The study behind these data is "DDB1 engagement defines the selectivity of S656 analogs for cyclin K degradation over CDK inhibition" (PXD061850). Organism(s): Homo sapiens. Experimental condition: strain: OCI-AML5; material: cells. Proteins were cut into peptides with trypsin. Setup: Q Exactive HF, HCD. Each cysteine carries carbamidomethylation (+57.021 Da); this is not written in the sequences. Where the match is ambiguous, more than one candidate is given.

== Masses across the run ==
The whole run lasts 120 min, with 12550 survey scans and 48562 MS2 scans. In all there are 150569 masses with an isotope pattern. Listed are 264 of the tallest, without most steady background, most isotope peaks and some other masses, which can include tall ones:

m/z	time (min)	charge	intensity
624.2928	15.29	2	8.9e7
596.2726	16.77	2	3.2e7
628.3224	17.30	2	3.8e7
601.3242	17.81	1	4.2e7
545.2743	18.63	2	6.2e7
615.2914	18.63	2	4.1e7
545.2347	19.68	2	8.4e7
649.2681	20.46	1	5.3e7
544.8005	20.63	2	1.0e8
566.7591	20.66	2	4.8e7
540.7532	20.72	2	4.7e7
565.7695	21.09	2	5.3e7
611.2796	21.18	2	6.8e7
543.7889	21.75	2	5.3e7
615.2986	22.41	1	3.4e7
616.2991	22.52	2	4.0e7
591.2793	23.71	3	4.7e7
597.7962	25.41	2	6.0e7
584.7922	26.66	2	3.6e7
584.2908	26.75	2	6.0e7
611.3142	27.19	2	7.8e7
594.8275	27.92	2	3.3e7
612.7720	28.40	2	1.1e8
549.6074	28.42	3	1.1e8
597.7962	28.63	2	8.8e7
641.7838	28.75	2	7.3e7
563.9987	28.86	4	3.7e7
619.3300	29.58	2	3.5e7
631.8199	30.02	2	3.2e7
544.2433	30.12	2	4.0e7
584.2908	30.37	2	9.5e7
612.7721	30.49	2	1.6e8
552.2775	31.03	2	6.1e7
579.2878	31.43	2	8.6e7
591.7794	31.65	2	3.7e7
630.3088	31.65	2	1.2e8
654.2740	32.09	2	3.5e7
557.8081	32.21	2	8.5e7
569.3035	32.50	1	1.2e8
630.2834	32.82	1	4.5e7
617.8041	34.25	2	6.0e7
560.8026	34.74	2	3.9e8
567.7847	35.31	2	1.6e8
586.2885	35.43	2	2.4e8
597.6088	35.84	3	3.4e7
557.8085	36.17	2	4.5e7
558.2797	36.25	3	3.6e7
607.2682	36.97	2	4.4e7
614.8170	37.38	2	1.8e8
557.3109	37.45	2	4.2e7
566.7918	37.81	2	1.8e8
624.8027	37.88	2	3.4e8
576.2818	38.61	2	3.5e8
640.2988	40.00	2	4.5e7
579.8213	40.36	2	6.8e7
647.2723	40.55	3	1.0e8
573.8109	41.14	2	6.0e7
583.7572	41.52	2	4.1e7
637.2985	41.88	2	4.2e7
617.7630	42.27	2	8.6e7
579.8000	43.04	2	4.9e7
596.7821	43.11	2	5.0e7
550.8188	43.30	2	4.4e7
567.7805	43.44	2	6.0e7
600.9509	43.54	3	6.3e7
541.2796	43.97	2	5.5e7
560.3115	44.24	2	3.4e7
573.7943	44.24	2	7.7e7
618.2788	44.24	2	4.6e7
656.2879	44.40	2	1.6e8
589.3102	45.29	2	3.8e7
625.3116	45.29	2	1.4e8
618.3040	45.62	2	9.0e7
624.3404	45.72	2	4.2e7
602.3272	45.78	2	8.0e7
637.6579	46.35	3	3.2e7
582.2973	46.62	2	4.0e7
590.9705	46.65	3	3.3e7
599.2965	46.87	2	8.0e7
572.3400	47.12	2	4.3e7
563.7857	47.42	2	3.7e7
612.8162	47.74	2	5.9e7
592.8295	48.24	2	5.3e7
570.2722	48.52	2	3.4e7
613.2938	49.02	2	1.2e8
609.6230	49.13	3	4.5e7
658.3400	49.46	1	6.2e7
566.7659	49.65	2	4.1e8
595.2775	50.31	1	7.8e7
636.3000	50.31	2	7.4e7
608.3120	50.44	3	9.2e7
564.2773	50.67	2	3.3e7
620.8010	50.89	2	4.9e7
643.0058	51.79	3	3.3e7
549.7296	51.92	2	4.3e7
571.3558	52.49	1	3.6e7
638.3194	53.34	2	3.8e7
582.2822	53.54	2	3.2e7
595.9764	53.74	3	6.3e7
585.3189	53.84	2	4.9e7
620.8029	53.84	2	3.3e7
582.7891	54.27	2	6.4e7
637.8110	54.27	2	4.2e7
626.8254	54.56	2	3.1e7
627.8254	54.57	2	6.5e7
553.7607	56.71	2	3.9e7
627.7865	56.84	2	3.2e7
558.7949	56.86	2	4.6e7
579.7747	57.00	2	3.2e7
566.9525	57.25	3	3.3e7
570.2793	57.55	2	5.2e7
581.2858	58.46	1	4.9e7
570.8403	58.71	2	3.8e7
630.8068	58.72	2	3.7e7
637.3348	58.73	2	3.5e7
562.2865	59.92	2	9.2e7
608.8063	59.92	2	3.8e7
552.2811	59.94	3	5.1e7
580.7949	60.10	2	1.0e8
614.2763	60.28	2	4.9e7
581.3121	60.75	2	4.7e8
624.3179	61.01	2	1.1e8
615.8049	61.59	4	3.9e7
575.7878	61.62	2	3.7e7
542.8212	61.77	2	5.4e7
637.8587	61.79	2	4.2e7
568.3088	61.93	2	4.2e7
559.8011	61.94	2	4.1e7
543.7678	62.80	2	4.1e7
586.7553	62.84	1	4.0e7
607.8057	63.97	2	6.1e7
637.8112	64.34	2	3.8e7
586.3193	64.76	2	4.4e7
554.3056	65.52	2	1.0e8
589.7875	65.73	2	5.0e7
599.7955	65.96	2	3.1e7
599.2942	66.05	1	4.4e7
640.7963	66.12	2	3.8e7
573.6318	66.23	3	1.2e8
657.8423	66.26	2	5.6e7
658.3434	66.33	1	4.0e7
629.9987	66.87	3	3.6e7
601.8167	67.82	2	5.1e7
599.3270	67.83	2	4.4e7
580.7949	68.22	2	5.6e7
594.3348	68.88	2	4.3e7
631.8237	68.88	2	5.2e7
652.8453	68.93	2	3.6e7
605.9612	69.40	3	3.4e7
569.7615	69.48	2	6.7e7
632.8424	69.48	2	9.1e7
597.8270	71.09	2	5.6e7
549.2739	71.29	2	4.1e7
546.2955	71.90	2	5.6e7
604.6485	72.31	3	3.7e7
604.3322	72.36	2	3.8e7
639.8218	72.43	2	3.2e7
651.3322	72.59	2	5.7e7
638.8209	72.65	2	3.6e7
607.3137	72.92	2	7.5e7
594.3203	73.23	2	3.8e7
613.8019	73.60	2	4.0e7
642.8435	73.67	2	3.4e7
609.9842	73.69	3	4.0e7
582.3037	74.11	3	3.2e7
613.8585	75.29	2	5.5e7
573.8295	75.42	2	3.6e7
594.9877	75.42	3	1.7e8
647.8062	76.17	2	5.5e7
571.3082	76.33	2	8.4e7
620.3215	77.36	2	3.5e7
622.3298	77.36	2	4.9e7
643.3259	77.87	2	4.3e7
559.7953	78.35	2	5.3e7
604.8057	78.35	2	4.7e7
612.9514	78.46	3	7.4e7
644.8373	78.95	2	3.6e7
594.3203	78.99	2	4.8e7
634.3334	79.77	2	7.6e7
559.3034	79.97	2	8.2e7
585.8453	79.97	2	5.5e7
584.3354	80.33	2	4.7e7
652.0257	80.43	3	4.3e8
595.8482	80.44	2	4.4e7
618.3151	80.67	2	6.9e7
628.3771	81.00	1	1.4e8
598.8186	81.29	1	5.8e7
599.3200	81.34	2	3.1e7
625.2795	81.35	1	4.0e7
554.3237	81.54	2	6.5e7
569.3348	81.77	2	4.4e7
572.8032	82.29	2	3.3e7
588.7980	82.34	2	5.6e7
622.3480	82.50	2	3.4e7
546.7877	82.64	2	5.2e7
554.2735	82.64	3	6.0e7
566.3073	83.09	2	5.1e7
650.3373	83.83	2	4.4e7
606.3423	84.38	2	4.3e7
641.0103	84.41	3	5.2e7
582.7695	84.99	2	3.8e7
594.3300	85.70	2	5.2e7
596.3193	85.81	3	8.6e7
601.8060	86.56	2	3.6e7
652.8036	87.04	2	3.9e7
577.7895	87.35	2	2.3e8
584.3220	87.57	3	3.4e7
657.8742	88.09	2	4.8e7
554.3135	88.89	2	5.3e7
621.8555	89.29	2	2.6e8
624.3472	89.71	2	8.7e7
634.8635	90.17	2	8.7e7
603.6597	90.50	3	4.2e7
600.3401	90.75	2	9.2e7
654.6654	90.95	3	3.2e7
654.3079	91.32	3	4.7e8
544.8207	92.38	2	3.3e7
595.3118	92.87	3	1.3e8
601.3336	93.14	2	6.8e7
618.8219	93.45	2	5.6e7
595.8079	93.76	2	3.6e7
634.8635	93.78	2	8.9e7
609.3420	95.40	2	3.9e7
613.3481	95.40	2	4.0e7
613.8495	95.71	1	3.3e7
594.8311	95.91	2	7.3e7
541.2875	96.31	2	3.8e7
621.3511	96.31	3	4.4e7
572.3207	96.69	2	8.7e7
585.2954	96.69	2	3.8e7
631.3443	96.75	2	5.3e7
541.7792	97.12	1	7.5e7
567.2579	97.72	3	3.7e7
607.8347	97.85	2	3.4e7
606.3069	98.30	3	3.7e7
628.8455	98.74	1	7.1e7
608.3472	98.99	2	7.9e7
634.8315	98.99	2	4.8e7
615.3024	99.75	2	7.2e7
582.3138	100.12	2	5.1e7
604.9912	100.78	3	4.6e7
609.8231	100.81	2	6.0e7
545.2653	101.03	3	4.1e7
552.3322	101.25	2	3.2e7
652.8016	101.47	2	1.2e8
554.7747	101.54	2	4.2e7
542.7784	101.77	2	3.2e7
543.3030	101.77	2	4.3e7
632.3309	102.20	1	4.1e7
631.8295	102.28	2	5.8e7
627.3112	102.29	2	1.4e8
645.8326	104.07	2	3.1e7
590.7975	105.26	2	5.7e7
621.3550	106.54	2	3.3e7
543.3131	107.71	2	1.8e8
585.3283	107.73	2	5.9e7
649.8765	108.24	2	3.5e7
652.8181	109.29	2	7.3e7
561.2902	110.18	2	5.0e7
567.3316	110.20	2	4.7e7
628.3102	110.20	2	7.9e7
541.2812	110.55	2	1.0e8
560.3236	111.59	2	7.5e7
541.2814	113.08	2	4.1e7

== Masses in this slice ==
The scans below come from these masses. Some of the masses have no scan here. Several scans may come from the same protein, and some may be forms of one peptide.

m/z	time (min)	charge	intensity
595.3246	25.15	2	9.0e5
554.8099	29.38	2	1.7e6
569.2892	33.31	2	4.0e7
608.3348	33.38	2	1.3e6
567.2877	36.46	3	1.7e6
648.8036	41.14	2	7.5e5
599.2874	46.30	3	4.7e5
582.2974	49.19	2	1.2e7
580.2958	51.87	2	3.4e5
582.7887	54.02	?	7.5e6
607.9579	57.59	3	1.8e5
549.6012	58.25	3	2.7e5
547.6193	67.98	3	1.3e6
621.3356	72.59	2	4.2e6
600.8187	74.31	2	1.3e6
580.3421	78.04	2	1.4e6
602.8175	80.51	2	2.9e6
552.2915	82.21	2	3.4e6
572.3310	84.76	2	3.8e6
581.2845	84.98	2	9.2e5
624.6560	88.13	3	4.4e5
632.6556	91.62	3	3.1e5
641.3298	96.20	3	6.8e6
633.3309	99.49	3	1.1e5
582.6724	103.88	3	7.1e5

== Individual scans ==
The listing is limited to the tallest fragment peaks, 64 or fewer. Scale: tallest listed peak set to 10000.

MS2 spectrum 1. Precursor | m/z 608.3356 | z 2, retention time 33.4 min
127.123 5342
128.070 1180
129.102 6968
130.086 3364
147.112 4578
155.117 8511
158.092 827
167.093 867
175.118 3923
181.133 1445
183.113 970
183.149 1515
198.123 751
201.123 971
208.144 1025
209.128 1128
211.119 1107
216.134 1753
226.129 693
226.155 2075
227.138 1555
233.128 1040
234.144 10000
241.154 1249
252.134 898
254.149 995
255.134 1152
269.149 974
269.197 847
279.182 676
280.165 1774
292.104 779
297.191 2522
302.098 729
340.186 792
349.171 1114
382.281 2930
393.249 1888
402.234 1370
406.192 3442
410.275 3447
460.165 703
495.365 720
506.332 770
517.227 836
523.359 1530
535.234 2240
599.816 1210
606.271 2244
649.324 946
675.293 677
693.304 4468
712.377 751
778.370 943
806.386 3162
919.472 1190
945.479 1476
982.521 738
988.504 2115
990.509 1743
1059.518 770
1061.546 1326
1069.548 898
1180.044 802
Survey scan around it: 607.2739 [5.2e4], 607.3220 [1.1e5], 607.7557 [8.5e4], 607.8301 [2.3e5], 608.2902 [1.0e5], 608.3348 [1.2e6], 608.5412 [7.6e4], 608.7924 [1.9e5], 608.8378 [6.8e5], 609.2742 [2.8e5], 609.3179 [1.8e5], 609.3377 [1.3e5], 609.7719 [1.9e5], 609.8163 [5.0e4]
Interpreted peaks: y2 at 234.144; b1 at 155.117; y1-18 at 129.102; a1 at 127.123; y1 at 147.112; y7 at 693.304; b4 at 410.275; y4 at 406.192; y1-17 at 130.086; y8 at 806.386; a4 at 382.281; b3 at 297.191; y6 at 606.271; y5 at 535.234; b2 at 226.155; b4-17 at 393.249; b3-17 at 280.165; y2-18 at 216.134; y10 at 990.509; b5 at 523.359; y11 at 1061.546; parent-17^2+ at 599.816; y9 at 919.472; b2-17 at 209.128; y3 at 349.171; b2-18 at 208.144; internal IS at 201.123; internal IS-18 at 183.113; b11 at 1069.548; a3 at 269.197; y5-18 at 517.227; b5-17 at 506.332; b10 at 982.521; internal EGD at 302.098; a5 at 495.365; y7-18 at 675.293; b3-18 at 279.182
Candidate peptides:
* [+26.0157]-KAAIISAEGDSK 90%

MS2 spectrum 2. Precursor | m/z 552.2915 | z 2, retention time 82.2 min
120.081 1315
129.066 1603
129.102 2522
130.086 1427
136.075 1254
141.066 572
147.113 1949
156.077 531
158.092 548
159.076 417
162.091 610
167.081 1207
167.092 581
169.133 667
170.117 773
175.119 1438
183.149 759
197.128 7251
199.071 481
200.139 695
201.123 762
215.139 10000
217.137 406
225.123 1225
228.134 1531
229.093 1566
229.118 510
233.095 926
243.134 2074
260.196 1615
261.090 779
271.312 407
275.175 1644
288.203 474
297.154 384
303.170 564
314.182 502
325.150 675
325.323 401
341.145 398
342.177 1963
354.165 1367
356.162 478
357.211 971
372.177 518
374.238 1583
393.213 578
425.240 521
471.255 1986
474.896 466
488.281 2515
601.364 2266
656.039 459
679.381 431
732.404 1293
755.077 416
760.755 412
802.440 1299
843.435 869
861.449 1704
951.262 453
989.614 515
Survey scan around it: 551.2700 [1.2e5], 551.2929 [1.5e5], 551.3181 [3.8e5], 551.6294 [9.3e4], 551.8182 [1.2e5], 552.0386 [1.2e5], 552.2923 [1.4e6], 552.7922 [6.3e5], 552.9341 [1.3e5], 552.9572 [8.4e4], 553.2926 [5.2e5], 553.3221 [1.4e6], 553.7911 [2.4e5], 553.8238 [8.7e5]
Interpreted peaks: a2 at 215.139; y1-18 at 129.102; y4 at 488.281; y5 at 601.364; b2 at 243.134; y4-17 at 471.255; internal LNN at 342.177; y1 at 147.113; y7 at 861.449; y2 at 260.196; y3 at 374.238; internal NN at 229.093; internal LN at 228.134; y1-17 at 130.086; b3-18 at 354.165; y6 at 732.404; b2-18 at 225.123; y3-17 at 357.211; internal EM-28 at 233.095; y7-18 at 843.435; internal EM at 261.090; internal LN-28 at 200.139; b3 at 372.177
Candidate peptides:
* EIEMLNNLK 99%

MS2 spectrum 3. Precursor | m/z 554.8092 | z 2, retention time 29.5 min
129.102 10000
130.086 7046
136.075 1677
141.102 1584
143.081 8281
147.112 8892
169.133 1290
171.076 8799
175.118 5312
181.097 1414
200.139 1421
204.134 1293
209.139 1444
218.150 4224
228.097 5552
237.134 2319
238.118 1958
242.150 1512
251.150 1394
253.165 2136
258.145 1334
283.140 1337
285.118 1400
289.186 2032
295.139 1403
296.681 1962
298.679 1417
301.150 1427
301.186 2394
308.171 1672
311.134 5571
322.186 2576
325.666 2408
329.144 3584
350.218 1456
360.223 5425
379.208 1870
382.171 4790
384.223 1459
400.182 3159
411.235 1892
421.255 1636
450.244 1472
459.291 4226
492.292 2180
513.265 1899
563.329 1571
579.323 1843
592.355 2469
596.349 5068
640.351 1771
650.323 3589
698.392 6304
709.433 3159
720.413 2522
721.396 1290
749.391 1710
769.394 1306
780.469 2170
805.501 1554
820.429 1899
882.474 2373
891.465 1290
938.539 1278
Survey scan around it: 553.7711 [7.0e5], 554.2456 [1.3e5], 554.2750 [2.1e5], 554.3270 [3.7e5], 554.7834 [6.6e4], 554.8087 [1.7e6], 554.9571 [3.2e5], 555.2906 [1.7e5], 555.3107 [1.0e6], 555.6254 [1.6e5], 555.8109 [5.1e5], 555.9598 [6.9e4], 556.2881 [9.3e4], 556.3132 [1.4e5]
Interpreted peaks: y1-18 at 129.102; y1 at 147.112; b2 at 171.076; a2 at 143.081; y1-17 at 130.086; b4-18 at 311.134; b3 at 228.097; y4 at 360.223; y6 at 596.349; b5-18 at 382.171; y5 at 459.291; y2 at 218.150; b7 at 650.323; b4 at 329.144; b5 at 400.182; y7 at 709.433; internal ALH at 322.186; b7^2+ at 325.666; internal HV at 237.134; y8 at 780.469; y3 at 289.186; b6 at 513.265; b9 at 820.429; internal HVAA at 379.208; y6-17 at 579.323; b8 at 749.391; internal HVA at 308.171; internal ALHV at 421.255; internal VAA at 242.150; internal LHV at 350.218; internal HV-28 at 209.139; a4 at 301.150; y2-18 at 200.139; y6^2+ at 298.679; internal LH at 251.150; a8 at 721.396; b10 at 891.465; y10 at 938.539
Candidate peptides:
* [+26.0157]-SGGTALHVAAAK 90%

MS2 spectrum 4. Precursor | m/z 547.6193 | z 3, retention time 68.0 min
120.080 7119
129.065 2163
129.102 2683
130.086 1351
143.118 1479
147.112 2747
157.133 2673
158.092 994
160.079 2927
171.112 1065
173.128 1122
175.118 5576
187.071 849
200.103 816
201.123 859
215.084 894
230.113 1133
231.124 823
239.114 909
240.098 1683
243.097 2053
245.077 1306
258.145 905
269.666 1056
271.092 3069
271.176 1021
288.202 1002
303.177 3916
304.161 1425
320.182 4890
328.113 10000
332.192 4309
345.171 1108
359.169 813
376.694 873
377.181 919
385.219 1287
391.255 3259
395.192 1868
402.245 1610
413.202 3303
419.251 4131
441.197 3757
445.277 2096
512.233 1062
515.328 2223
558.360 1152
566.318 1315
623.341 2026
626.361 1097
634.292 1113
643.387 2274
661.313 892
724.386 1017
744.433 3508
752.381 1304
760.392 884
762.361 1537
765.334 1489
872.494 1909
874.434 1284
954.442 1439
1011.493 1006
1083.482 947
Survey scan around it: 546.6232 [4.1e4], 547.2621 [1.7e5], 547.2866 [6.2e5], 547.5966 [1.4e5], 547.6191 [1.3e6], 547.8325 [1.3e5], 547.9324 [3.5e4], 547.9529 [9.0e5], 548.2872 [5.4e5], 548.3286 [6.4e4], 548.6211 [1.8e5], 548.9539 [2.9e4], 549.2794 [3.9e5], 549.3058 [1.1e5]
Interpreted peaks: imm F at 120.080; b2 at 320.182; y3 at 332.192; b3 at 419.251; a3 at 391.255; y1 at 147.112; y1-18 at 129.102; y4 at 445.277; b5 at 623.341; b8 at 954.442; y1-17 at 130.086; b4 at 566.318; b6 at 752.381; y5 at 558.360; a6 at 724.386; b9 at 1083.482; y2-17 at 258.145; b6^2+ at 376.694; b3-18^2+ at 201.123
Candidate peptides:
* [+26.0157]-RHVFGESDELIGQK 85%

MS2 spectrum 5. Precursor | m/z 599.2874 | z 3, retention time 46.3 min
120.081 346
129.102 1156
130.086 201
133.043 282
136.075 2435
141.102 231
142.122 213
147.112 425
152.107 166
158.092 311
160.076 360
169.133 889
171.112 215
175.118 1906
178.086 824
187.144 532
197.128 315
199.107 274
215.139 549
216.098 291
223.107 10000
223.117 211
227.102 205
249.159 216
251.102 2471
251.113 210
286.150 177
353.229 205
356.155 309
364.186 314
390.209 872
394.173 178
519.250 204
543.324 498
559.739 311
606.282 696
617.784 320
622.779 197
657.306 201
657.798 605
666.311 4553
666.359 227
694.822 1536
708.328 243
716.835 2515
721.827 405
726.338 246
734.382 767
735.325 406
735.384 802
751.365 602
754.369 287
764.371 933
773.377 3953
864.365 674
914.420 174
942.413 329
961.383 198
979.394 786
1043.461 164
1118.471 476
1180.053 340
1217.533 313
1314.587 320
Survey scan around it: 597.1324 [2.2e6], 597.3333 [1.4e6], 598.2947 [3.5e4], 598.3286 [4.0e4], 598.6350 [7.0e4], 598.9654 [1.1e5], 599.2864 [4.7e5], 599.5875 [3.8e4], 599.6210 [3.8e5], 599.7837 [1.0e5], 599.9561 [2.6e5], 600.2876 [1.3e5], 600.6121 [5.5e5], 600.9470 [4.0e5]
Interpreted peaks: a2 at 223.107; y11^2+ at 666.311; y13^2+ at 773.377; y12^2+ at 716.835; b2 at 251.102; imm Y at 136.075; y1 at 175.118; b12-18^2+ at 694.822; y13-18^2+ at 764.371; internal PV-28 at 169.133; y3 at 390.209; y8 at 979.394; y5 at 606.282; y7 at 864.365; y11-17^2+ at 657.798; internal LT at 215.139; internal LT-28 at 187.144; y9-17 at 1118.471; y6 at 735.325; y10^2+ at 617.784; y11-17 at 1314.587; internal PV at 197.128; b3 at 364.186; y10-17 at 1217.533; y1-17 at 158.092; y9-17^2+ at 559.739; internal SQ at 216.098; internal TP at 199.107; internal PVRDEE at 726.338; y12-17^2+ at 708.328; internal TP-28 at 171.112; internal PVR at 353.229; y4 at 519.250; y11-18^2+ at 657.306; y8-18 at 961.383; y2-17 at 286.150
Candidate peptides:
* SYLTPVRDEESESQR 99%

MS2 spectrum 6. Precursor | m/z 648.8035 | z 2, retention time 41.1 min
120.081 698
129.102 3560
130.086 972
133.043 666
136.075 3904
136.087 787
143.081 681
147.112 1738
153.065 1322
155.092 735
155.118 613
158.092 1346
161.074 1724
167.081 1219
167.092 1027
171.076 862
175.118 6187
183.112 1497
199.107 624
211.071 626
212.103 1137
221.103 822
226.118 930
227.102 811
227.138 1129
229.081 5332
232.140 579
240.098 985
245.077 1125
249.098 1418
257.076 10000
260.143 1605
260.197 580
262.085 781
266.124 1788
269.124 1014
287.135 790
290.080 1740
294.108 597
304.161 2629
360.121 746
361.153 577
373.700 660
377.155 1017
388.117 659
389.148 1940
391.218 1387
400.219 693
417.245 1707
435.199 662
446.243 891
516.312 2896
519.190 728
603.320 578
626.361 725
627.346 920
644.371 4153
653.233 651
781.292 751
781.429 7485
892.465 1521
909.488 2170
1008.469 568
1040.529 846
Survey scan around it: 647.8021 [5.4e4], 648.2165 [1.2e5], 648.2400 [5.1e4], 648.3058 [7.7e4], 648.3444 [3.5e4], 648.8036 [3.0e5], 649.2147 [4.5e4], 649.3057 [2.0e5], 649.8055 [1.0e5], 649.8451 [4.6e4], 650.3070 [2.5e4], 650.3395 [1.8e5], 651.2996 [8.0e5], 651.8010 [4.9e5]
Interpreted peaks: b2 at 257.076; y6 at 781.429; y1 at 175.118; a2 at 229.081; y5 at 644.371; y4 at 516.312; y2 at 304.161; y7 at 909.488; internal QH at 266.124; y3 at 417.245; y7-17 at 892.465; y6^2+ at 391.218; y1-17 at 158.092; y5-17 at 627.346; y7-18^2+ at 446.243; y8 at 1040.529; y2-17 at 287.135; b6 at 781.292; a3 at 360.121; y5-18 at 626.361; y3-17 at 400.219; b3 at 388.117; b5 at 653.233
Candidate peptides:
* [+26.0157]-DDMQHQVLER 90%

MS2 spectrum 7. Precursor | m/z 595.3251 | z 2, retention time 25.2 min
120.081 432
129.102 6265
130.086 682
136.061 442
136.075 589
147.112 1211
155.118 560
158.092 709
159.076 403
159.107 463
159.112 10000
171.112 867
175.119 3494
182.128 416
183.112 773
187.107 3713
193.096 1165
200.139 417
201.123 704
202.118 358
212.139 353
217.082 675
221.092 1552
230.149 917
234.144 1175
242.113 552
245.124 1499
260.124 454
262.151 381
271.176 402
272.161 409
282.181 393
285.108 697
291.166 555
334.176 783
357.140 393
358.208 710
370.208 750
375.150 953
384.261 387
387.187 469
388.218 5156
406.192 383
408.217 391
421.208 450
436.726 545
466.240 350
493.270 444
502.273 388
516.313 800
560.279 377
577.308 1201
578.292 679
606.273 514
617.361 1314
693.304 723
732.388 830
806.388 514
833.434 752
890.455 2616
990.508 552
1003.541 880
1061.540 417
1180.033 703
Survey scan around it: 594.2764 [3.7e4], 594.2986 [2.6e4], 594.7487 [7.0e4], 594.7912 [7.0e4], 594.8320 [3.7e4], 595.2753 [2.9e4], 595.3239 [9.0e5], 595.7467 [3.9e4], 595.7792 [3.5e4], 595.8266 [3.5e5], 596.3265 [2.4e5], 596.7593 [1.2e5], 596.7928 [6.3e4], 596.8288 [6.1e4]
Against scan 1, this peptide measures about 26.02 Da lighter. Shared peaks include that scan's y1, y2, y4, y6, y7, y8, y10 and y11. Shifted by that mass: that scan's b2 to 200.139, b3 to 271.176, b4 to 384.261.
Interpreted peaks: y1-18 at 129.102; y1 at 147.112; y2 at 234.144; b2-17 at 183.112; y7 at 693.304; y1-17 at 130.086; y10 at 990.508; y6 at 606.273; y8 at 806.388; b2 at 200.139; y11 at 1061.540; b2-18 at 182.128; b3 at 271.176; b4 at 384.261; y4 at 406.192
Candidate peptides:
* KAAIISAEGDSK 90%
Apparently also in the isolation window: SVLGTDTKPGSK, 2+, precursor 595.32. Ions: b2 at 187.107; y3 at 291.166; y4 at 388.218; y5 at 516.313; y6 at 617.361; y7 at 732.388; y8 at 833.434; y9 at 890.455; y10 at 1003.541

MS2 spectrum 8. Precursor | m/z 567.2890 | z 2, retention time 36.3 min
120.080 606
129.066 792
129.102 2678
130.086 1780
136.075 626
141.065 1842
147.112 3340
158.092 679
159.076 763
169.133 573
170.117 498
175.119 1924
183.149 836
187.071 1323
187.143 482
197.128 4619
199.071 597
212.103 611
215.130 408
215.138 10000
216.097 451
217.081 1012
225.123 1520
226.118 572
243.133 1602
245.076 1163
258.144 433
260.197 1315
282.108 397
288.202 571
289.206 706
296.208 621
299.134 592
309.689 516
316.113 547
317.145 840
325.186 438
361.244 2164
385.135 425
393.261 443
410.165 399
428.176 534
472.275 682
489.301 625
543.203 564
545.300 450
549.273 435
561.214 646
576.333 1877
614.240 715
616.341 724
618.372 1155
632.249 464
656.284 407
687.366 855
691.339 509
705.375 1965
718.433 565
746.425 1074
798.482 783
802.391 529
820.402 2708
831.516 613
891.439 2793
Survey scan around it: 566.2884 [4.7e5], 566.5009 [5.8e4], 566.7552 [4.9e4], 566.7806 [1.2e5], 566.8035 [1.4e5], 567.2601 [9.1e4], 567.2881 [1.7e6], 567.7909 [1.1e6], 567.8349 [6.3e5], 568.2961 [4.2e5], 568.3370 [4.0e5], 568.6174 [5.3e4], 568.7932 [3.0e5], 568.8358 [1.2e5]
Interpreted peaks: a2 at 215.138; y1 at 147.112; y8 at 891.439; y7 at 820.402; y1-18 at 129.102; y3 at 361.244; y6 at 705.375; y5 at 576.333; y1-17 at 130.086; b2 at 243.133; b2-18 at 225.123; internal AD at 187.071; y2 at 260.197; internal DE at 245.076; internal ES at 217.081; y6-18 at 687.366; internal SQT at 317.145; internal AD-28 at 159.076; y4-17 at 472.275; y4 at 489.301; internal ES-18 at 199.071; internal SQT-18 at 299.134; internal ADE at 316.113; y7-18 at 802.391; internal SQ at 216.097
Candidate peptides:
* ELADESQTLK 99%

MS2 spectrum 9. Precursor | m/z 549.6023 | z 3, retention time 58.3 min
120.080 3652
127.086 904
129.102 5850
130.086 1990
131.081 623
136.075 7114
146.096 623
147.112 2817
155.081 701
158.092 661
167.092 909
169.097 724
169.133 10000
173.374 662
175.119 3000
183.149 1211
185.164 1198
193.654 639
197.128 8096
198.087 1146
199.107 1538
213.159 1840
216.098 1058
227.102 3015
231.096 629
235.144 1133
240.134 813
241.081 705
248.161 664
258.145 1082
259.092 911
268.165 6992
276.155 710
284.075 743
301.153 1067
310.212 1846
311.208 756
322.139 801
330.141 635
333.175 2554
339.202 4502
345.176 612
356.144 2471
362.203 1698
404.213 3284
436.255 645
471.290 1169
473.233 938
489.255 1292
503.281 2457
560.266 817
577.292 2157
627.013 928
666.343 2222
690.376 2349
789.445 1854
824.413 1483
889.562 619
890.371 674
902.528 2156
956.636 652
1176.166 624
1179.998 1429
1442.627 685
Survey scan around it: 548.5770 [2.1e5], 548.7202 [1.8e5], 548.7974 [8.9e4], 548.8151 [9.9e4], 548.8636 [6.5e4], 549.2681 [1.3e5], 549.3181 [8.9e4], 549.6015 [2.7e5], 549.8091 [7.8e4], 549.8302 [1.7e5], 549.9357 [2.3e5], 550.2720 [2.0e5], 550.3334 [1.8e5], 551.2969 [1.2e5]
Interpreted peaks: a2 at 169.133; b2 at 197.128; imm Y at 136.075; b3 at 268.165; y1-18 at 129.102; b4 at 339.202; y4 at 404.213; internal PE at 227.102; y1 at 147.112; y3 at 333.175; internal PEE at 356.144; y5 at 503.281; y6 at 666.343; y1-17 at 130.086; internal PE-28 at 199.107; y8 at 824.413; y2-18 at 258.145; internal EE at 259.092; y3^2+ at 167.092; internal AAP at 240.134; internal SAY at 322.139; a4 at 311.208; internal AP at 169.097; y2 at 276.155; internal EE-18 at 241.081; b5 at 436.255; internal EE-28 at 231.096
Candidate peptides:
* [+26.0157]-LGAAPEEESAYVAGEK 90%

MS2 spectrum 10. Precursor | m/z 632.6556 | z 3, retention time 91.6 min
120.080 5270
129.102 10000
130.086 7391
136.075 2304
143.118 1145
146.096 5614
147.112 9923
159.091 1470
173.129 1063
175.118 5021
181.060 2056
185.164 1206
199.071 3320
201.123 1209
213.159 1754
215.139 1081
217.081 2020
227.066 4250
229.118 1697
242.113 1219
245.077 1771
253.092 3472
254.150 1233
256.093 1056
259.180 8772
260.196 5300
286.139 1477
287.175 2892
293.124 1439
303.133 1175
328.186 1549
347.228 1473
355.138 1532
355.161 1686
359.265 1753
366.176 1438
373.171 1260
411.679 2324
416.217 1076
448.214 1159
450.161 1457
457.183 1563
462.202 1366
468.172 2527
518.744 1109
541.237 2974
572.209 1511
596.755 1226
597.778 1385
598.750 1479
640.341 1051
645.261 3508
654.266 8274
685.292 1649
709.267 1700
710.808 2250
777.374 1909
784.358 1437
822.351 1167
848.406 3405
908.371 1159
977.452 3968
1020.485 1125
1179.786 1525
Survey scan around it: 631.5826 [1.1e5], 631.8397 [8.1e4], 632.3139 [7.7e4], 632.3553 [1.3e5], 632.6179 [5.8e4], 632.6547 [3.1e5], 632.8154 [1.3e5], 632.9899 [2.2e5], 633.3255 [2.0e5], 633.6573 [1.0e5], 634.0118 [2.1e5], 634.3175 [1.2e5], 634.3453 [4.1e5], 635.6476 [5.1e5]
Interpreted peaks: y1-18 at 129.102; y1 at 147.112; b12-18^2+ at 654.266; y1-17 at 130.086; y2 at 260.196; imm F at 120.080; b2-18 at 227.066; b13-18^2+ at 710.808; a2 at 217.081; b2 at 245.077; y3 at 359.265; internal HDGF at 457.183; internal DLV at 328.186; internal LHD at 366.176; b11-18^2+ at 596.755; b9-18 at 908.371; y11^2+ at 640.341
Candidate peptides:
* EDGTTLHDGFHDLVVLK 90%

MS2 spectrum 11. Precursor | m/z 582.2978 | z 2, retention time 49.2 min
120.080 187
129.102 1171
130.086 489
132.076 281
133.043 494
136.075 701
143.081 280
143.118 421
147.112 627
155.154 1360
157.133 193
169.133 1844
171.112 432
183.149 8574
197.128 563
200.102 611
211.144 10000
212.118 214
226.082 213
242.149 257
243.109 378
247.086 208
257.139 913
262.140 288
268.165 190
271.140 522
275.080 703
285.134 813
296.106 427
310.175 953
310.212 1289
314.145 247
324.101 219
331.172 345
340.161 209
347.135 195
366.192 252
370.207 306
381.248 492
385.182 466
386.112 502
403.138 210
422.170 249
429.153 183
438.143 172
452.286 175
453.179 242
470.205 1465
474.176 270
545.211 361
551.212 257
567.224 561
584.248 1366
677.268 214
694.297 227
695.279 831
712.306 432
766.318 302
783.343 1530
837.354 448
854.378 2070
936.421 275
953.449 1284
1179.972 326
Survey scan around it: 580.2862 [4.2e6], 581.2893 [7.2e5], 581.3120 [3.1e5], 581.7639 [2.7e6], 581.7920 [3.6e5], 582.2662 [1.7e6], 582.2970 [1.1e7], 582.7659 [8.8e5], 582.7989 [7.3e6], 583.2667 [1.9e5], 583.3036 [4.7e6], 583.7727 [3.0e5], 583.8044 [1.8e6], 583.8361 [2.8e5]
Interpreted peaks: b2 at 211.144; a2 at 183.149; y7 at 854.378; y6 at 783.343; y3 at 470.205; y4 at 584.248; b3 at 310.212; y8 at 953.449; y1-18 at 129.102; y2 at 310.175; y5-17 at 695.279; internal NC at 275.080; imm Y at 136.075; y1 at 147.112; internal AQ at 200.102; y4-17 at 567.224; internal AAQ at 271.140; imm C(cam) at 133.043; b4 at 381.248; y1-17 at 130.086; internal AAQN at 385.182; y7-17 at 837.354; y5 at 712.306; internal AV at 171.112; internal CY-28 at 296.106; internal AV-28 at 143.118; internal QN at 243.109; internal VAAQ at 370.207; y6-17 at 766.318; internal AA at 143.081; y8-17 at 936.421; internal AQNC at 474.176; internal AVA at 242.149; internal AQN at 314.145; y3-17 at 453.179; internal CY at 324.101; internal QNC at 403.138; internal NC-28 at 247.086; b5 at 452.286; internal NCY at 438.143
Candidate peptides:
* [+26.0157]-IAVAAQNCYK 85%

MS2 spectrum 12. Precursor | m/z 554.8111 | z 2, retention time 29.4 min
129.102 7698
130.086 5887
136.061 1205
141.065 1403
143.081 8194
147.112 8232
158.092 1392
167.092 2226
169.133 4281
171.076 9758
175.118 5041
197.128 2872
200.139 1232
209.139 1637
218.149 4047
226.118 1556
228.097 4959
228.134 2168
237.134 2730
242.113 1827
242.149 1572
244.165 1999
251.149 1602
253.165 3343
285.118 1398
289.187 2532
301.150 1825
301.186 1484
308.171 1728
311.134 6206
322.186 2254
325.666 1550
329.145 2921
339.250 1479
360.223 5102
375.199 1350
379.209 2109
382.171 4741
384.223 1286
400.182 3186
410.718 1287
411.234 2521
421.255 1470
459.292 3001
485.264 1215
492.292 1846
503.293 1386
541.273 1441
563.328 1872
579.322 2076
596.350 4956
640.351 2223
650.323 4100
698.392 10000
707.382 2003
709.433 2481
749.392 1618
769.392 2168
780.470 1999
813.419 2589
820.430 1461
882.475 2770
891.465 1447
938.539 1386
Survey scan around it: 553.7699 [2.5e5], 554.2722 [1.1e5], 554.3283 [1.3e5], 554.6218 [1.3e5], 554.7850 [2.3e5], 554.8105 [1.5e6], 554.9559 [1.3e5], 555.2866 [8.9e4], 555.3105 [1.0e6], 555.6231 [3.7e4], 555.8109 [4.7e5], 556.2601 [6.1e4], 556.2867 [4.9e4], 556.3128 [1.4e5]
Same precursor as scan 3 and at about the same time. Shared peaks include that scan's y2, y3, y4, y5, y6, y7, y8 and y10.
Interpreted peaks: b2 at 171.076; y1 at 147.112; a2 at 143.081; y1-18 at 129.102; b4-18 at 311.134; y1-17 at 130.086; y4 at 360.223; b3 at 228.097; y6 at 596.350; b5-18 at 382.171; b7 at 650.323; y2 at 218.149; b5 at 400.182; y5 at 459.292; b4 at 329.145; internal HV at 237.134; y3 at 289.187; y7 at 709.433; internal ALH at 322.186; internal HVAA at 379.209; y6-17 at 579.322; y8 at 780.470; a4 at 301.150; internal HVA at 308.171; internal HV-28 at 209.139; b8 at 749.392; internal LH at 251.149; internal VAA at 242.149; b7^2+ at 325.666; internal ALHV at 421.255; b9 at 820.430; b10 at 891.465; y10 at 938.539; b8^2+ at 375.199; b9^2+ at 410.718; y2-18 at 200.139
Candidate peptides:
* [+26.0157]-SGGTALHVAAAK 80%

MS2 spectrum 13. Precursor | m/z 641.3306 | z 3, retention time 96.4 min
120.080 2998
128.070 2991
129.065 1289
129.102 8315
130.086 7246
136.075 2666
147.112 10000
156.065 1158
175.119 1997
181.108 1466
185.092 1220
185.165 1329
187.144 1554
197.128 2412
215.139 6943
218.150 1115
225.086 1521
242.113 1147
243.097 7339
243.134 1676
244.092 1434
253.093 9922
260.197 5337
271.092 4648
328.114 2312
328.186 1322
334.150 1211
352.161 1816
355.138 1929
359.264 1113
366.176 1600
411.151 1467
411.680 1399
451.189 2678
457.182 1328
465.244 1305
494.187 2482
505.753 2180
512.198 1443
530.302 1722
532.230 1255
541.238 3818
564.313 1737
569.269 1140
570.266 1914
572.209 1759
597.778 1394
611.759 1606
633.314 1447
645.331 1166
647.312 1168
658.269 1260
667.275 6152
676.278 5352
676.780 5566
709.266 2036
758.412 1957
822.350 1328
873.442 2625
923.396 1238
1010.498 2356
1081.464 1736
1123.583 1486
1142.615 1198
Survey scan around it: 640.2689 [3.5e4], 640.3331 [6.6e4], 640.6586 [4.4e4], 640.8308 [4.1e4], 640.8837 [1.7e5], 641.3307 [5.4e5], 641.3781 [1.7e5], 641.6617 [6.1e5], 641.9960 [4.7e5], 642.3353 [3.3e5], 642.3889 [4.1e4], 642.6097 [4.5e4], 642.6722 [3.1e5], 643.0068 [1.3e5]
Relative to scan 10, the neutral mass is about 26.03 Da heavier. The peaks in common include that scan's y1, y2 and y3.
Interpreted peaks: y1 at 147.112; y1-18 at 129.102; a2 at 243.097; y1-17 at 130.086; b12-18^2+ at 667.275; b12^2+ M+1 at 676.780; b12^2+ at 676.278; y2 at 260.197; b2 at 271.092; imm F at 120.080; a1 at 128.070; b3 at 328.114; b10-18 at 1081.464; internal LHD at 366.176; b4-18 at 411.151; b5-18 at 512.198; internal HDGF at 457.182; internal DLV at 328.186; internal HDLV at 465.244; y10 at 1142.615; b1 at 156.065; y3 at 359.264
Candidate peptides:
* [+26.0157]-EDGTTLHDGFHDLVVLK 90%

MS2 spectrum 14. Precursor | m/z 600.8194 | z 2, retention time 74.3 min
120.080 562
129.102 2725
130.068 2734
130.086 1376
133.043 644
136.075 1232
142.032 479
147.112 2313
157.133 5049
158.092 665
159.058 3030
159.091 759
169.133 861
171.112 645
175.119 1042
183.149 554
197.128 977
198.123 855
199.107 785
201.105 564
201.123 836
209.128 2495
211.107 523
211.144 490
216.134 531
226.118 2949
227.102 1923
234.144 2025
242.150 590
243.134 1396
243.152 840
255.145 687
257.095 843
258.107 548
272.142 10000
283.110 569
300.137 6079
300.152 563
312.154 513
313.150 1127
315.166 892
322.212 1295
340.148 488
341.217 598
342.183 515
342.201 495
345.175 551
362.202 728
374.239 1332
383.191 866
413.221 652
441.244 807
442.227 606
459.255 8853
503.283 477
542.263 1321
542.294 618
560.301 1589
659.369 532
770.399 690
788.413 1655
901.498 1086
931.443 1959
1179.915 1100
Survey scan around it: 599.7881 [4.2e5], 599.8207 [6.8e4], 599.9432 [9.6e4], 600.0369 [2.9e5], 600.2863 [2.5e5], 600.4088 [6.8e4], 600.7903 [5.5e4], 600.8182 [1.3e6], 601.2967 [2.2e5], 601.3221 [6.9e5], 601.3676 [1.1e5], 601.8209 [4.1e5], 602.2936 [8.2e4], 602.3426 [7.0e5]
Interpreted peaks: a2 at 272.142; y4 at 459.255; b2 at 300.137; internal PQ at 226.118; y1-18 at 129.102; y1 at 147.112; y2 at 234.144; y7 at 788.413; y5 at 560.301; internal IE at 243.134; y1-17 at 130.086; b4 at 542.263; internal PQS at 313.150; y8 at 901.498; internal PQ-28 at 198.123; internal VT at 201.123; y4-18 at 441.244; internal TP at 199.107; y3 at 362.202; y7-18 at 770.399; b3 at 413.221; internal TP-28 at 171.112; imm C(cam) at 133.043; y5-18 at 542.294; y4-17 at 442.227; y3-17 at 345.175; y6 at 659.369; y2-18 at 216.134; internal IEV at 342.201
Candidate peptides:
* [+26.0157]-LCIEVTPQSK 90%

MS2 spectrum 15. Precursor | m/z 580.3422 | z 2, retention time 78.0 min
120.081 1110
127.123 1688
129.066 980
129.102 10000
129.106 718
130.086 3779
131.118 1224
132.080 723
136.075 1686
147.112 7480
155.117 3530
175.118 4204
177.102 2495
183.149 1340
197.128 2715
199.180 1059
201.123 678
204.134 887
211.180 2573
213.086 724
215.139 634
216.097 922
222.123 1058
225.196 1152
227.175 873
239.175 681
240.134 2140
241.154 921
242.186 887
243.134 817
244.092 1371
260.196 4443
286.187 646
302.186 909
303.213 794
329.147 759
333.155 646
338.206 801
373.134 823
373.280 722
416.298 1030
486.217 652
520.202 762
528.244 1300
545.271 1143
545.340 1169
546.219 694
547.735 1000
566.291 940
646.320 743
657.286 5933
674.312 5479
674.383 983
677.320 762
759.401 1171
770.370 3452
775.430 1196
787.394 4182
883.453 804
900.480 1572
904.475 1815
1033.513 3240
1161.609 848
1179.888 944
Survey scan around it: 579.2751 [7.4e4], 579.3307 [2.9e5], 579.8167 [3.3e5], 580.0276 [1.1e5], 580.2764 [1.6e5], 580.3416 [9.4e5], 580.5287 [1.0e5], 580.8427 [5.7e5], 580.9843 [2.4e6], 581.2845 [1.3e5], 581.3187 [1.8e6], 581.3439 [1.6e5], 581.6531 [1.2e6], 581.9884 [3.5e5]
Interpreted peaks: y1-18 at 129.102; y1 at 147.112; b5-17 at 657.286; b5 at 674.312; y2 at 260.196; b6 at 787.394; y1-17 at 130.086; b1 at 155.117; b6-17 at 770.370; a1 at 127.123; b7 at 900.480; internal EN at 244.092; b4-17 at 528.244; a6 at 759.401; b4 at 545.271; imm F at 120.081; internal II-28 at 199.180; internal EN-28 at 216.097; b2 at 302.186; y2-18 at 242.186; internal II at 227.175; internal ENE at 373.134; internal EI at 243.134; b7-17 at 883.453; internal FENE at 520.202; b5-17^2+ at 329.147; a5 at 646.320; y3 at 373.280; internal ENEI at 486.217; internal EI-28 at 215.139
Candidate peptides:
* [+26.0157]-KFENEIILK 85%

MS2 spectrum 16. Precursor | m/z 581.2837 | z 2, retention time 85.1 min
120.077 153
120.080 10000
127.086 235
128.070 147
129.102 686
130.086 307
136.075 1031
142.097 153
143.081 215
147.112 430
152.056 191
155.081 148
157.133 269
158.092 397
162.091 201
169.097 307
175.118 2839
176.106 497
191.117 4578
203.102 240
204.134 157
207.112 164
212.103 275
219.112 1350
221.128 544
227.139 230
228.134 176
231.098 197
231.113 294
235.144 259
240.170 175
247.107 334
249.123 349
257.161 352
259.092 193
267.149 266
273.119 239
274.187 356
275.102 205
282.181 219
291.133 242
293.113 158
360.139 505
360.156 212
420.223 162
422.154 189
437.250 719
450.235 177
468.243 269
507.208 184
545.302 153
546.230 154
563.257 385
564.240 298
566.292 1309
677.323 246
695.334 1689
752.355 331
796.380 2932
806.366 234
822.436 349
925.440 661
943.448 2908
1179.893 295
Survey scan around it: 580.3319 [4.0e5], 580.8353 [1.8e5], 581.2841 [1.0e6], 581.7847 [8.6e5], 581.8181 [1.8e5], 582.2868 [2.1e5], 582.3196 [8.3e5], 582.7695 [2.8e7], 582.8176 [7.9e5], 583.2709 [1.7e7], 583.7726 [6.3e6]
Interpreted peaks: imm F at 120.080; a2 at 191.117; y6 at 796.380; y7 at 943.448; y1 at 175.118; y5 at 695.334; b2 at 219.112; y4 at 566.292; imm Y at 136.075; y3 at 437.250; y7-18 at 925.440; internal FT-28 at 221.128; internal TEE at 360.139; y1-17 at 158.092; y2 at 274.187; y2-17 at 257.161; internal FT at 249.123; internal FT-18 at 231.113; y5-18 at 677.323; internal TE-28 at 203.102; internal EY-18 at 275.102; internal TE at 231.098; internal EE at 259.092; internal EEY at 422.154; internal FTEE at 507.208; y3-17 at 420.223; internal EY at 293.113
Candidate peptides:
* AFFTEEYVR 99%

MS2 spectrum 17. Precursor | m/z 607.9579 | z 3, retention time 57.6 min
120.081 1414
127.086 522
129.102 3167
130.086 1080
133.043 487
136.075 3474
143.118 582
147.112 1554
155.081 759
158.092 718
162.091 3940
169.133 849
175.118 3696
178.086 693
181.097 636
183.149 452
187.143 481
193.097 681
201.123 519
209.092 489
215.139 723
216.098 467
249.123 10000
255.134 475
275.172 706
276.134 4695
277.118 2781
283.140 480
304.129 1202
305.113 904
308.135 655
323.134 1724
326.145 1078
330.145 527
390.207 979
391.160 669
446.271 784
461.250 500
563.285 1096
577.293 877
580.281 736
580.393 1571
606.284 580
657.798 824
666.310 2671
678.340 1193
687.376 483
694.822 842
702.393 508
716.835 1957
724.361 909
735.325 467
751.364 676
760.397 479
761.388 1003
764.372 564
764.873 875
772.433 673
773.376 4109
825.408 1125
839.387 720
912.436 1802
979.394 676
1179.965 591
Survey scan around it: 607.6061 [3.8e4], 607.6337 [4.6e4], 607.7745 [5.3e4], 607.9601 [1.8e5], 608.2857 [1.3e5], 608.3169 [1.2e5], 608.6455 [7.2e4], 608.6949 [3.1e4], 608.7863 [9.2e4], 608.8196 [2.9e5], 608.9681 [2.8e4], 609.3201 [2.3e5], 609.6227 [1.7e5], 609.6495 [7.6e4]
Compared with scan 5, the neutral mass is about 26.01 Da heavier. Shared peaks include scan 5's y1, y5, y6, y8, y11^2+ and y13^2+. Moved by the same mass: that scan's b2 to 277.118.
Interpreted peaks: a2 at 249.123; y13^2+ at 773.376; y1 at 175.118; imm Y at 136.075; b2 at 277.118; y11^2+ at 666.310; b12^2+ at 716.835; y13-18^2+ M+1 at 764.873; y11-17^2+ at 657.798; internal LT at 215.139; y1-17 at 158.092; y8 at 979.394; y5 at 606.284; y13-18^2+ at 764.372; b6 at 687.376; internal LT-28 at 187.143; internal SQ at 216.098; y6 at 735.325
Candidate peptides:
* [+26.0157]-SYLTPVRDEESESQR 75%

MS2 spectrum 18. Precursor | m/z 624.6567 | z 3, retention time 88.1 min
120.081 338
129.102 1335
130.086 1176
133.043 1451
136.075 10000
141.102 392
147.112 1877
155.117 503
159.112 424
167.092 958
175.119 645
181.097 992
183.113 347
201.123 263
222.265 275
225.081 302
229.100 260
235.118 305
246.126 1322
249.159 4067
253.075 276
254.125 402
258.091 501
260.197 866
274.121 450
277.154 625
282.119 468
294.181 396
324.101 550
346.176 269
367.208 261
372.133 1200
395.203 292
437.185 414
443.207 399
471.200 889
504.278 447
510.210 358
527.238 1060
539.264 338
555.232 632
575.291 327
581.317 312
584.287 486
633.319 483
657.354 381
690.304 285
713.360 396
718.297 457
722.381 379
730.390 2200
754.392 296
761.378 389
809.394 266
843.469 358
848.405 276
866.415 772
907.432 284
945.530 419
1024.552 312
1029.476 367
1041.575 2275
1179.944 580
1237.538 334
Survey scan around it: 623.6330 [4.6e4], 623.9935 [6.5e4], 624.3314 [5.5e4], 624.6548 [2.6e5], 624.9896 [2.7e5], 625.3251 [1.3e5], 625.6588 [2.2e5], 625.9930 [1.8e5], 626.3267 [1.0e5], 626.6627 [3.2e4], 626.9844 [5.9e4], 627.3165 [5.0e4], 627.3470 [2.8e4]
Interpreted peaks: imm Y at 136.075; a2 at 249.159; y9 at 1041.575; y6 at 730.390; y1 at 147.112; imm C(cam) at 133.043; y1-18 at 129.102; internal CL-28 at 246.126; internal PCN at 372.133; y1-17 at 130.086; internal PCNV at 471.200; y2 at 260.197; b2 at 277.154; internal YC at 324.101; internal PC at 258.091; internal PCNVL at 584.287; internal SGH at 282.119; internal CL at 274.121; b3 at 437.185; y6-17 at 713.360; b9 at 1029.476; y7 at 843.469; internal LS-18 at 183.113; y9-17 at 1024.552; internal HP at 235.118; internal LSGH at 395.203; internal LS at 201.123
Candidate peptides:
* LYCLSGHPTLPCNVLK 90%

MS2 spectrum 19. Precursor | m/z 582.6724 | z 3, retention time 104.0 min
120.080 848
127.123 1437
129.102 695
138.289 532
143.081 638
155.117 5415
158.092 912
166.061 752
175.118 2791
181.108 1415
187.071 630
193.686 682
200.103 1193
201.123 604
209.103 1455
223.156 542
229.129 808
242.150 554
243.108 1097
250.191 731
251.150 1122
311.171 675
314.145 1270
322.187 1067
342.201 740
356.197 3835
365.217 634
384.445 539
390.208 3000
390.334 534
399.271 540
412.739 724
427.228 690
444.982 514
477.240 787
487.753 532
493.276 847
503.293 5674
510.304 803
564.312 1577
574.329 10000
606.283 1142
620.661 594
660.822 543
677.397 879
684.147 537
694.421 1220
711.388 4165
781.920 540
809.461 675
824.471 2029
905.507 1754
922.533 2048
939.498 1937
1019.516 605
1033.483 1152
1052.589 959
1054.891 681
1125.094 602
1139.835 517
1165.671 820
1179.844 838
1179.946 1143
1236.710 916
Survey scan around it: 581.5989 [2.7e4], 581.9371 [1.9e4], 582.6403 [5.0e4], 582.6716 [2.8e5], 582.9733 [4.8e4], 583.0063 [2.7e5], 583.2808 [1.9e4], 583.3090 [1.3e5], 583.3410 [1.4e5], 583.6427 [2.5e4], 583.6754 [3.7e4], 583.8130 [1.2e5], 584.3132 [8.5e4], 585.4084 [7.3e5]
Interpreted peaks: y6 at 574.329; y5 at 503.293; b1 at 155.117; y7 at 711.388; y7^2+ at 356.197; y4 at 390.208; y1 at 175.118; b8 at 922.533; y8 at 824.471; y9 at 939.498; b8-17 at 905.507; b5-17 at 564.312; internal HA at 209.103; a1 at 127.123; internal HA-28 at 181.108; internal NQA at 314.145; b6 at 694.421; internal QA at 200.103; internal LH at 251.150; internal NQ at 243.108; internal LHA at 322.187; y10 at 1052.589; y12 at 1236.710; y1-17 at 158.092; b6-17 at 677.397; b4-17 at 493.276; y11 at 1165.671; y2-17 at 229.129; b4 at 510.304; internal LLD at 342.201; b2-18 at 250.191; y8^2+ at 412.739; internal LNQA at 427.228; b3-17 at 365.217; internal ALG at 242.150; internal LH-28 at 223.156
Candidate peptides:
* [+26.0157]-KLNQALLDLHALGSAR 90%

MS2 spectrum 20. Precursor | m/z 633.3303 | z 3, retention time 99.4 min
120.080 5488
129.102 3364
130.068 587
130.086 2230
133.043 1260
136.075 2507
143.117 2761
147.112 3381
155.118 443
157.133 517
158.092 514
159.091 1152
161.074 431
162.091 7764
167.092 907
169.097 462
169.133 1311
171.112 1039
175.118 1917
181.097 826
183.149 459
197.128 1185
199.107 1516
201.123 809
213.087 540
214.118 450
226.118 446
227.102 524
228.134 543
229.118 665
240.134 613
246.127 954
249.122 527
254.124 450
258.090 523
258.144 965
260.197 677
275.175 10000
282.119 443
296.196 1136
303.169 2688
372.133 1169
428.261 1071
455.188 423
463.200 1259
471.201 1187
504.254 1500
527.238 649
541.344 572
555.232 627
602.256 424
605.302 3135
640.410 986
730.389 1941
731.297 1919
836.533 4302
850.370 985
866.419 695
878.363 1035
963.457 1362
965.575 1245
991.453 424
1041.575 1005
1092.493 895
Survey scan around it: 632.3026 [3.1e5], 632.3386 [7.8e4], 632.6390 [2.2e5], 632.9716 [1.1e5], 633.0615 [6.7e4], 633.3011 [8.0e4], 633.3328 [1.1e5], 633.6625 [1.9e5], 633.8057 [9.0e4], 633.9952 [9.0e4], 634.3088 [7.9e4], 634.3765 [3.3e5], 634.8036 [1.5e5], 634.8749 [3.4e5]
Interpreted peaks: a2 at 275.175; y1 at 147.112; y1-18 at 129.102; b2 at 303.169; imm Y at 136.075; y1-17 at 130.086; y6 at 730.389; imm C(cam) at 133.043; b3 at 463.200; internal PCNV at 471.201; internal PCN at 372.133; y9 at 1041.575; internal LSG at 258.144; y2 at 260.197; internal LSG-18 at 240.134; internal SGH at 282.119
Candidate peptides:
* [+26.0157]-LYCLSGHPTLPCNVLK 40%

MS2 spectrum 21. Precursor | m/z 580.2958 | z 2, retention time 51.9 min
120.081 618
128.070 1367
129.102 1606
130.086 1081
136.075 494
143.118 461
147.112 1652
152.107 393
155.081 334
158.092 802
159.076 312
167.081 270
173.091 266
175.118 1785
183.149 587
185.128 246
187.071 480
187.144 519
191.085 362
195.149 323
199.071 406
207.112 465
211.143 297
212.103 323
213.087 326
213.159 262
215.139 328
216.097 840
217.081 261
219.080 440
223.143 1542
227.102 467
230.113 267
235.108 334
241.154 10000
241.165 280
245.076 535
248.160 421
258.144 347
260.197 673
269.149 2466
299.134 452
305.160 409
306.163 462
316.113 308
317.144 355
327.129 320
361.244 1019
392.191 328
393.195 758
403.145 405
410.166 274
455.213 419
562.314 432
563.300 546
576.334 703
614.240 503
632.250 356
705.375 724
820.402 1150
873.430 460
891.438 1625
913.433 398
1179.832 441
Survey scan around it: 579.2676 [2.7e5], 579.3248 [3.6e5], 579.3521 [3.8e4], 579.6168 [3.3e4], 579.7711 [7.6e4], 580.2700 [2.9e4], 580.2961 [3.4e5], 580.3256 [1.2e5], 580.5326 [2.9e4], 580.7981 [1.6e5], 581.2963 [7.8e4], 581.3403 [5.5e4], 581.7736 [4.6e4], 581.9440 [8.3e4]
Compared with scan 8, the neutral mass is about 26.01 Da heavier. Shared peaks include scan 8's y1, y2, y3, y5, y6, y7 and y8. Shifted by that mass: scan 8's b2 to 269.149.
Interpreted peaks: a2 at 241.154; b2 at 269.149; y1 at 147.112; y8 at 891.438; y1-18 at 129.102; a1 at 128.070; y7 at 820.402; y1-17 at 130.086; y3 at 361.244; internal SQ at 216.097; y6 at 705.375; y5 at 576.334; y2 at 260.197; internal DE at 245.076; internal TL-28 at 187.144; internal AD at 187.071; y8-18 at 873.430; internal SQT-18 at 299.134; b4 at 455.213; internal ES-18 at 199.071; internal ADES at 403.145; internal SQT at 317.144; internal TL at 215.139; internal QT-18 at 212.103; internal AD-28 at 159.076; internal ADE at 316.113; internal QT at 230.113; internal ES at 217.081; internal LA at 185.128
Candidate peptides:
* [+26.0157]-ELADESQTLK 90%

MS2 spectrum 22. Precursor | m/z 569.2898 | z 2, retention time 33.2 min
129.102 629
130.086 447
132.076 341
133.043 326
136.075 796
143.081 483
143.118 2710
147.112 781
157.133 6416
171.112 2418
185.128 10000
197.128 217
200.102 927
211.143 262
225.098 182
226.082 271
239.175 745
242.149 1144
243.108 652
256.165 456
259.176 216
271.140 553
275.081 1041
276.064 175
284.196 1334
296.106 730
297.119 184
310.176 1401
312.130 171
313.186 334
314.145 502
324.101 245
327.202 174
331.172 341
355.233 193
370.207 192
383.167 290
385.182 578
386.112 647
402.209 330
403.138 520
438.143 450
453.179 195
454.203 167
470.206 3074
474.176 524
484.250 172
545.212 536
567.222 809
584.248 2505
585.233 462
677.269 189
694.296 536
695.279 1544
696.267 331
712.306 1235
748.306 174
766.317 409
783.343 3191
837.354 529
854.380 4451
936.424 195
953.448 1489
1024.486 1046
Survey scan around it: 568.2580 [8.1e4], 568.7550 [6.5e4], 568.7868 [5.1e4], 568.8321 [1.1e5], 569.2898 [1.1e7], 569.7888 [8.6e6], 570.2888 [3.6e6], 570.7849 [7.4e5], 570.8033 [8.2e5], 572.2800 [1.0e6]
Against scan 11, this peptide measures about 26.02 Da lighter. Shared peaks include scan 11's y1, y2, y3, y4, y5, y6, y7 and y8. Moved by the same mass: that scan's b2 to 185.128, b3 to 284.196, b4 to 355.233.
Interpreted peaks: b2 at 185.128; a2 at 157.133; y7 at 854.380; y6 at 783.343; y3 at 470.206; internal AV-28 at 143.118; y4 at 584.248; internal AV at 171.112; y5-17 at 695.279; y8 at 953.448; y2 at 310.176; b3 at 284.196; y5 at 712.306; internal AVA at 242.149; y9 at 1024.486; internal NC at 275.081; internal AQ at 200.102; y4-17 at 567.222; imm Y at 136.075; y1 at 147.112; internal CY-28 at 296.106; internal QN at 243.108; y1-18 at 129.102; internal AAQN at 385.182; internal AAQ at 271.140; y7-17 at 837.354; internal AQNC at 474.176; internal QNC at 403.138; internal AQN at 314.145; internal AA at 143.081; internal NCY at 438.143; y1-17 at 130.086; y6-17 at 766.317; internal AVAA at 313.186; imm C(cam) at 133.043; internal CY at 324.101; y8-17 at 936.424; y3-17 at 453.179; b4 at 355.233; internal VAAQ at 370.207
Candidate peptides:
* IAVAAQNCYK 99%

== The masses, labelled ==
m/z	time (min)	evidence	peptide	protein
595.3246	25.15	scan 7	KAAIISAEGDSK	PHB1
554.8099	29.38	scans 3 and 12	[+26.0157]-SGGTALHVAAAK	PPP1R12A
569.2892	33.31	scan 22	IAVAAQNCYK	TPI1
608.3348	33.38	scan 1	[+26.0157]-KAAIISAEGDSK	PHB1
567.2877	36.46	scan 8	ELADESQTLK	NSFL1C
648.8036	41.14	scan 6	[+26.0157]-DDMQHQVLER	DOCK2
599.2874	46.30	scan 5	SYLTPVRDEESESQR	PPP1R12A
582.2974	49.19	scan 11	[+26.0157]-IAVAAQNCYK	TPI1
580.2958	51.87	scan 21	[+26.0157]-ELADESQTLK	NSFL1C
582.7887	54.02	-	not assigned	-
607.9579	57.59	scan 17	[+26.0157]-SYLTPVRDEESESQR (uncertain)	PPP1R12A, if the peptide is right
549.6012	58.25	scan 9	[+26.0157]-LGAAPEEESAYVAGEK	NSFL1C
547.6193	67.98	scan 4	[+26.0157]-RHVFGESDELIGQK	TPI1
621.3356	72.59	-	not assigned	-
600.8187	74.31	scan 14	[+26.0157]-LCIEVTPQSK	ABCE1
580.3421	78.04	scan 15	[+26.0157]-KFENEIILK	DOCK2
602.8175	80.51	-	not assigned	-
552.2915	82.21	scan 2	EIEMLNNLK	DOCK2
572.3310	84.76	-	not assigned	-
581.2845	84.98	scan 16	AFFTEEYVR	DOCK2
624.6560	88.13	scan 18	LYCLSGHPTLPCNVLK	INTS9
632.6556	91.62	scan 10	EDGTTLHDGFHDLVVLK	DOCK2
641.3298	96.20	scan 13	[+26.0157]-EDGTTLHDGFHDLVVLK	DOCK2
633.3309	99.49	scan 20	[+26.0157]-LYCLSGHPTLPCNVLK (only a guess)	INTS9, if the peptide is right
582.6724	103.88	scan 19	[+26.0157]-KLNQALLDLHALGSAR	FTL

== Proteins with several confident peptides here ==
- Scans 2, 6, 10, 13, 15 and 16: 5 peptides of Dedicator of cytokinesis protein 2 (DOCK2, Q92608). These scans cover residues 269-277, 537-553, 873-882, 1127-1135 and 1549-1557 of its 1830 residues.
- Scans 3 and 5: 2 peptides of Protein phosphatase 1 regulatory subunit 12A (PPP1R12A, O14974). These scans cover residues 198-209 and 668-682 of its 1030 residues. Scans 12 and 17 may belong here too.
- Scans 4, 11 and 22: 2 peptides of Triosephosphate isomerase (TPI1, P60174). These scans cover residues 60-69 and 100-113 of its 249 residues.
- Scans 8, 9 and 21: 2 peptides of NSFL1 cofactor p47 (NSFL1C, Q9UNZ2). These scans cover residues 157-172 and 347-356 of its 370 residues.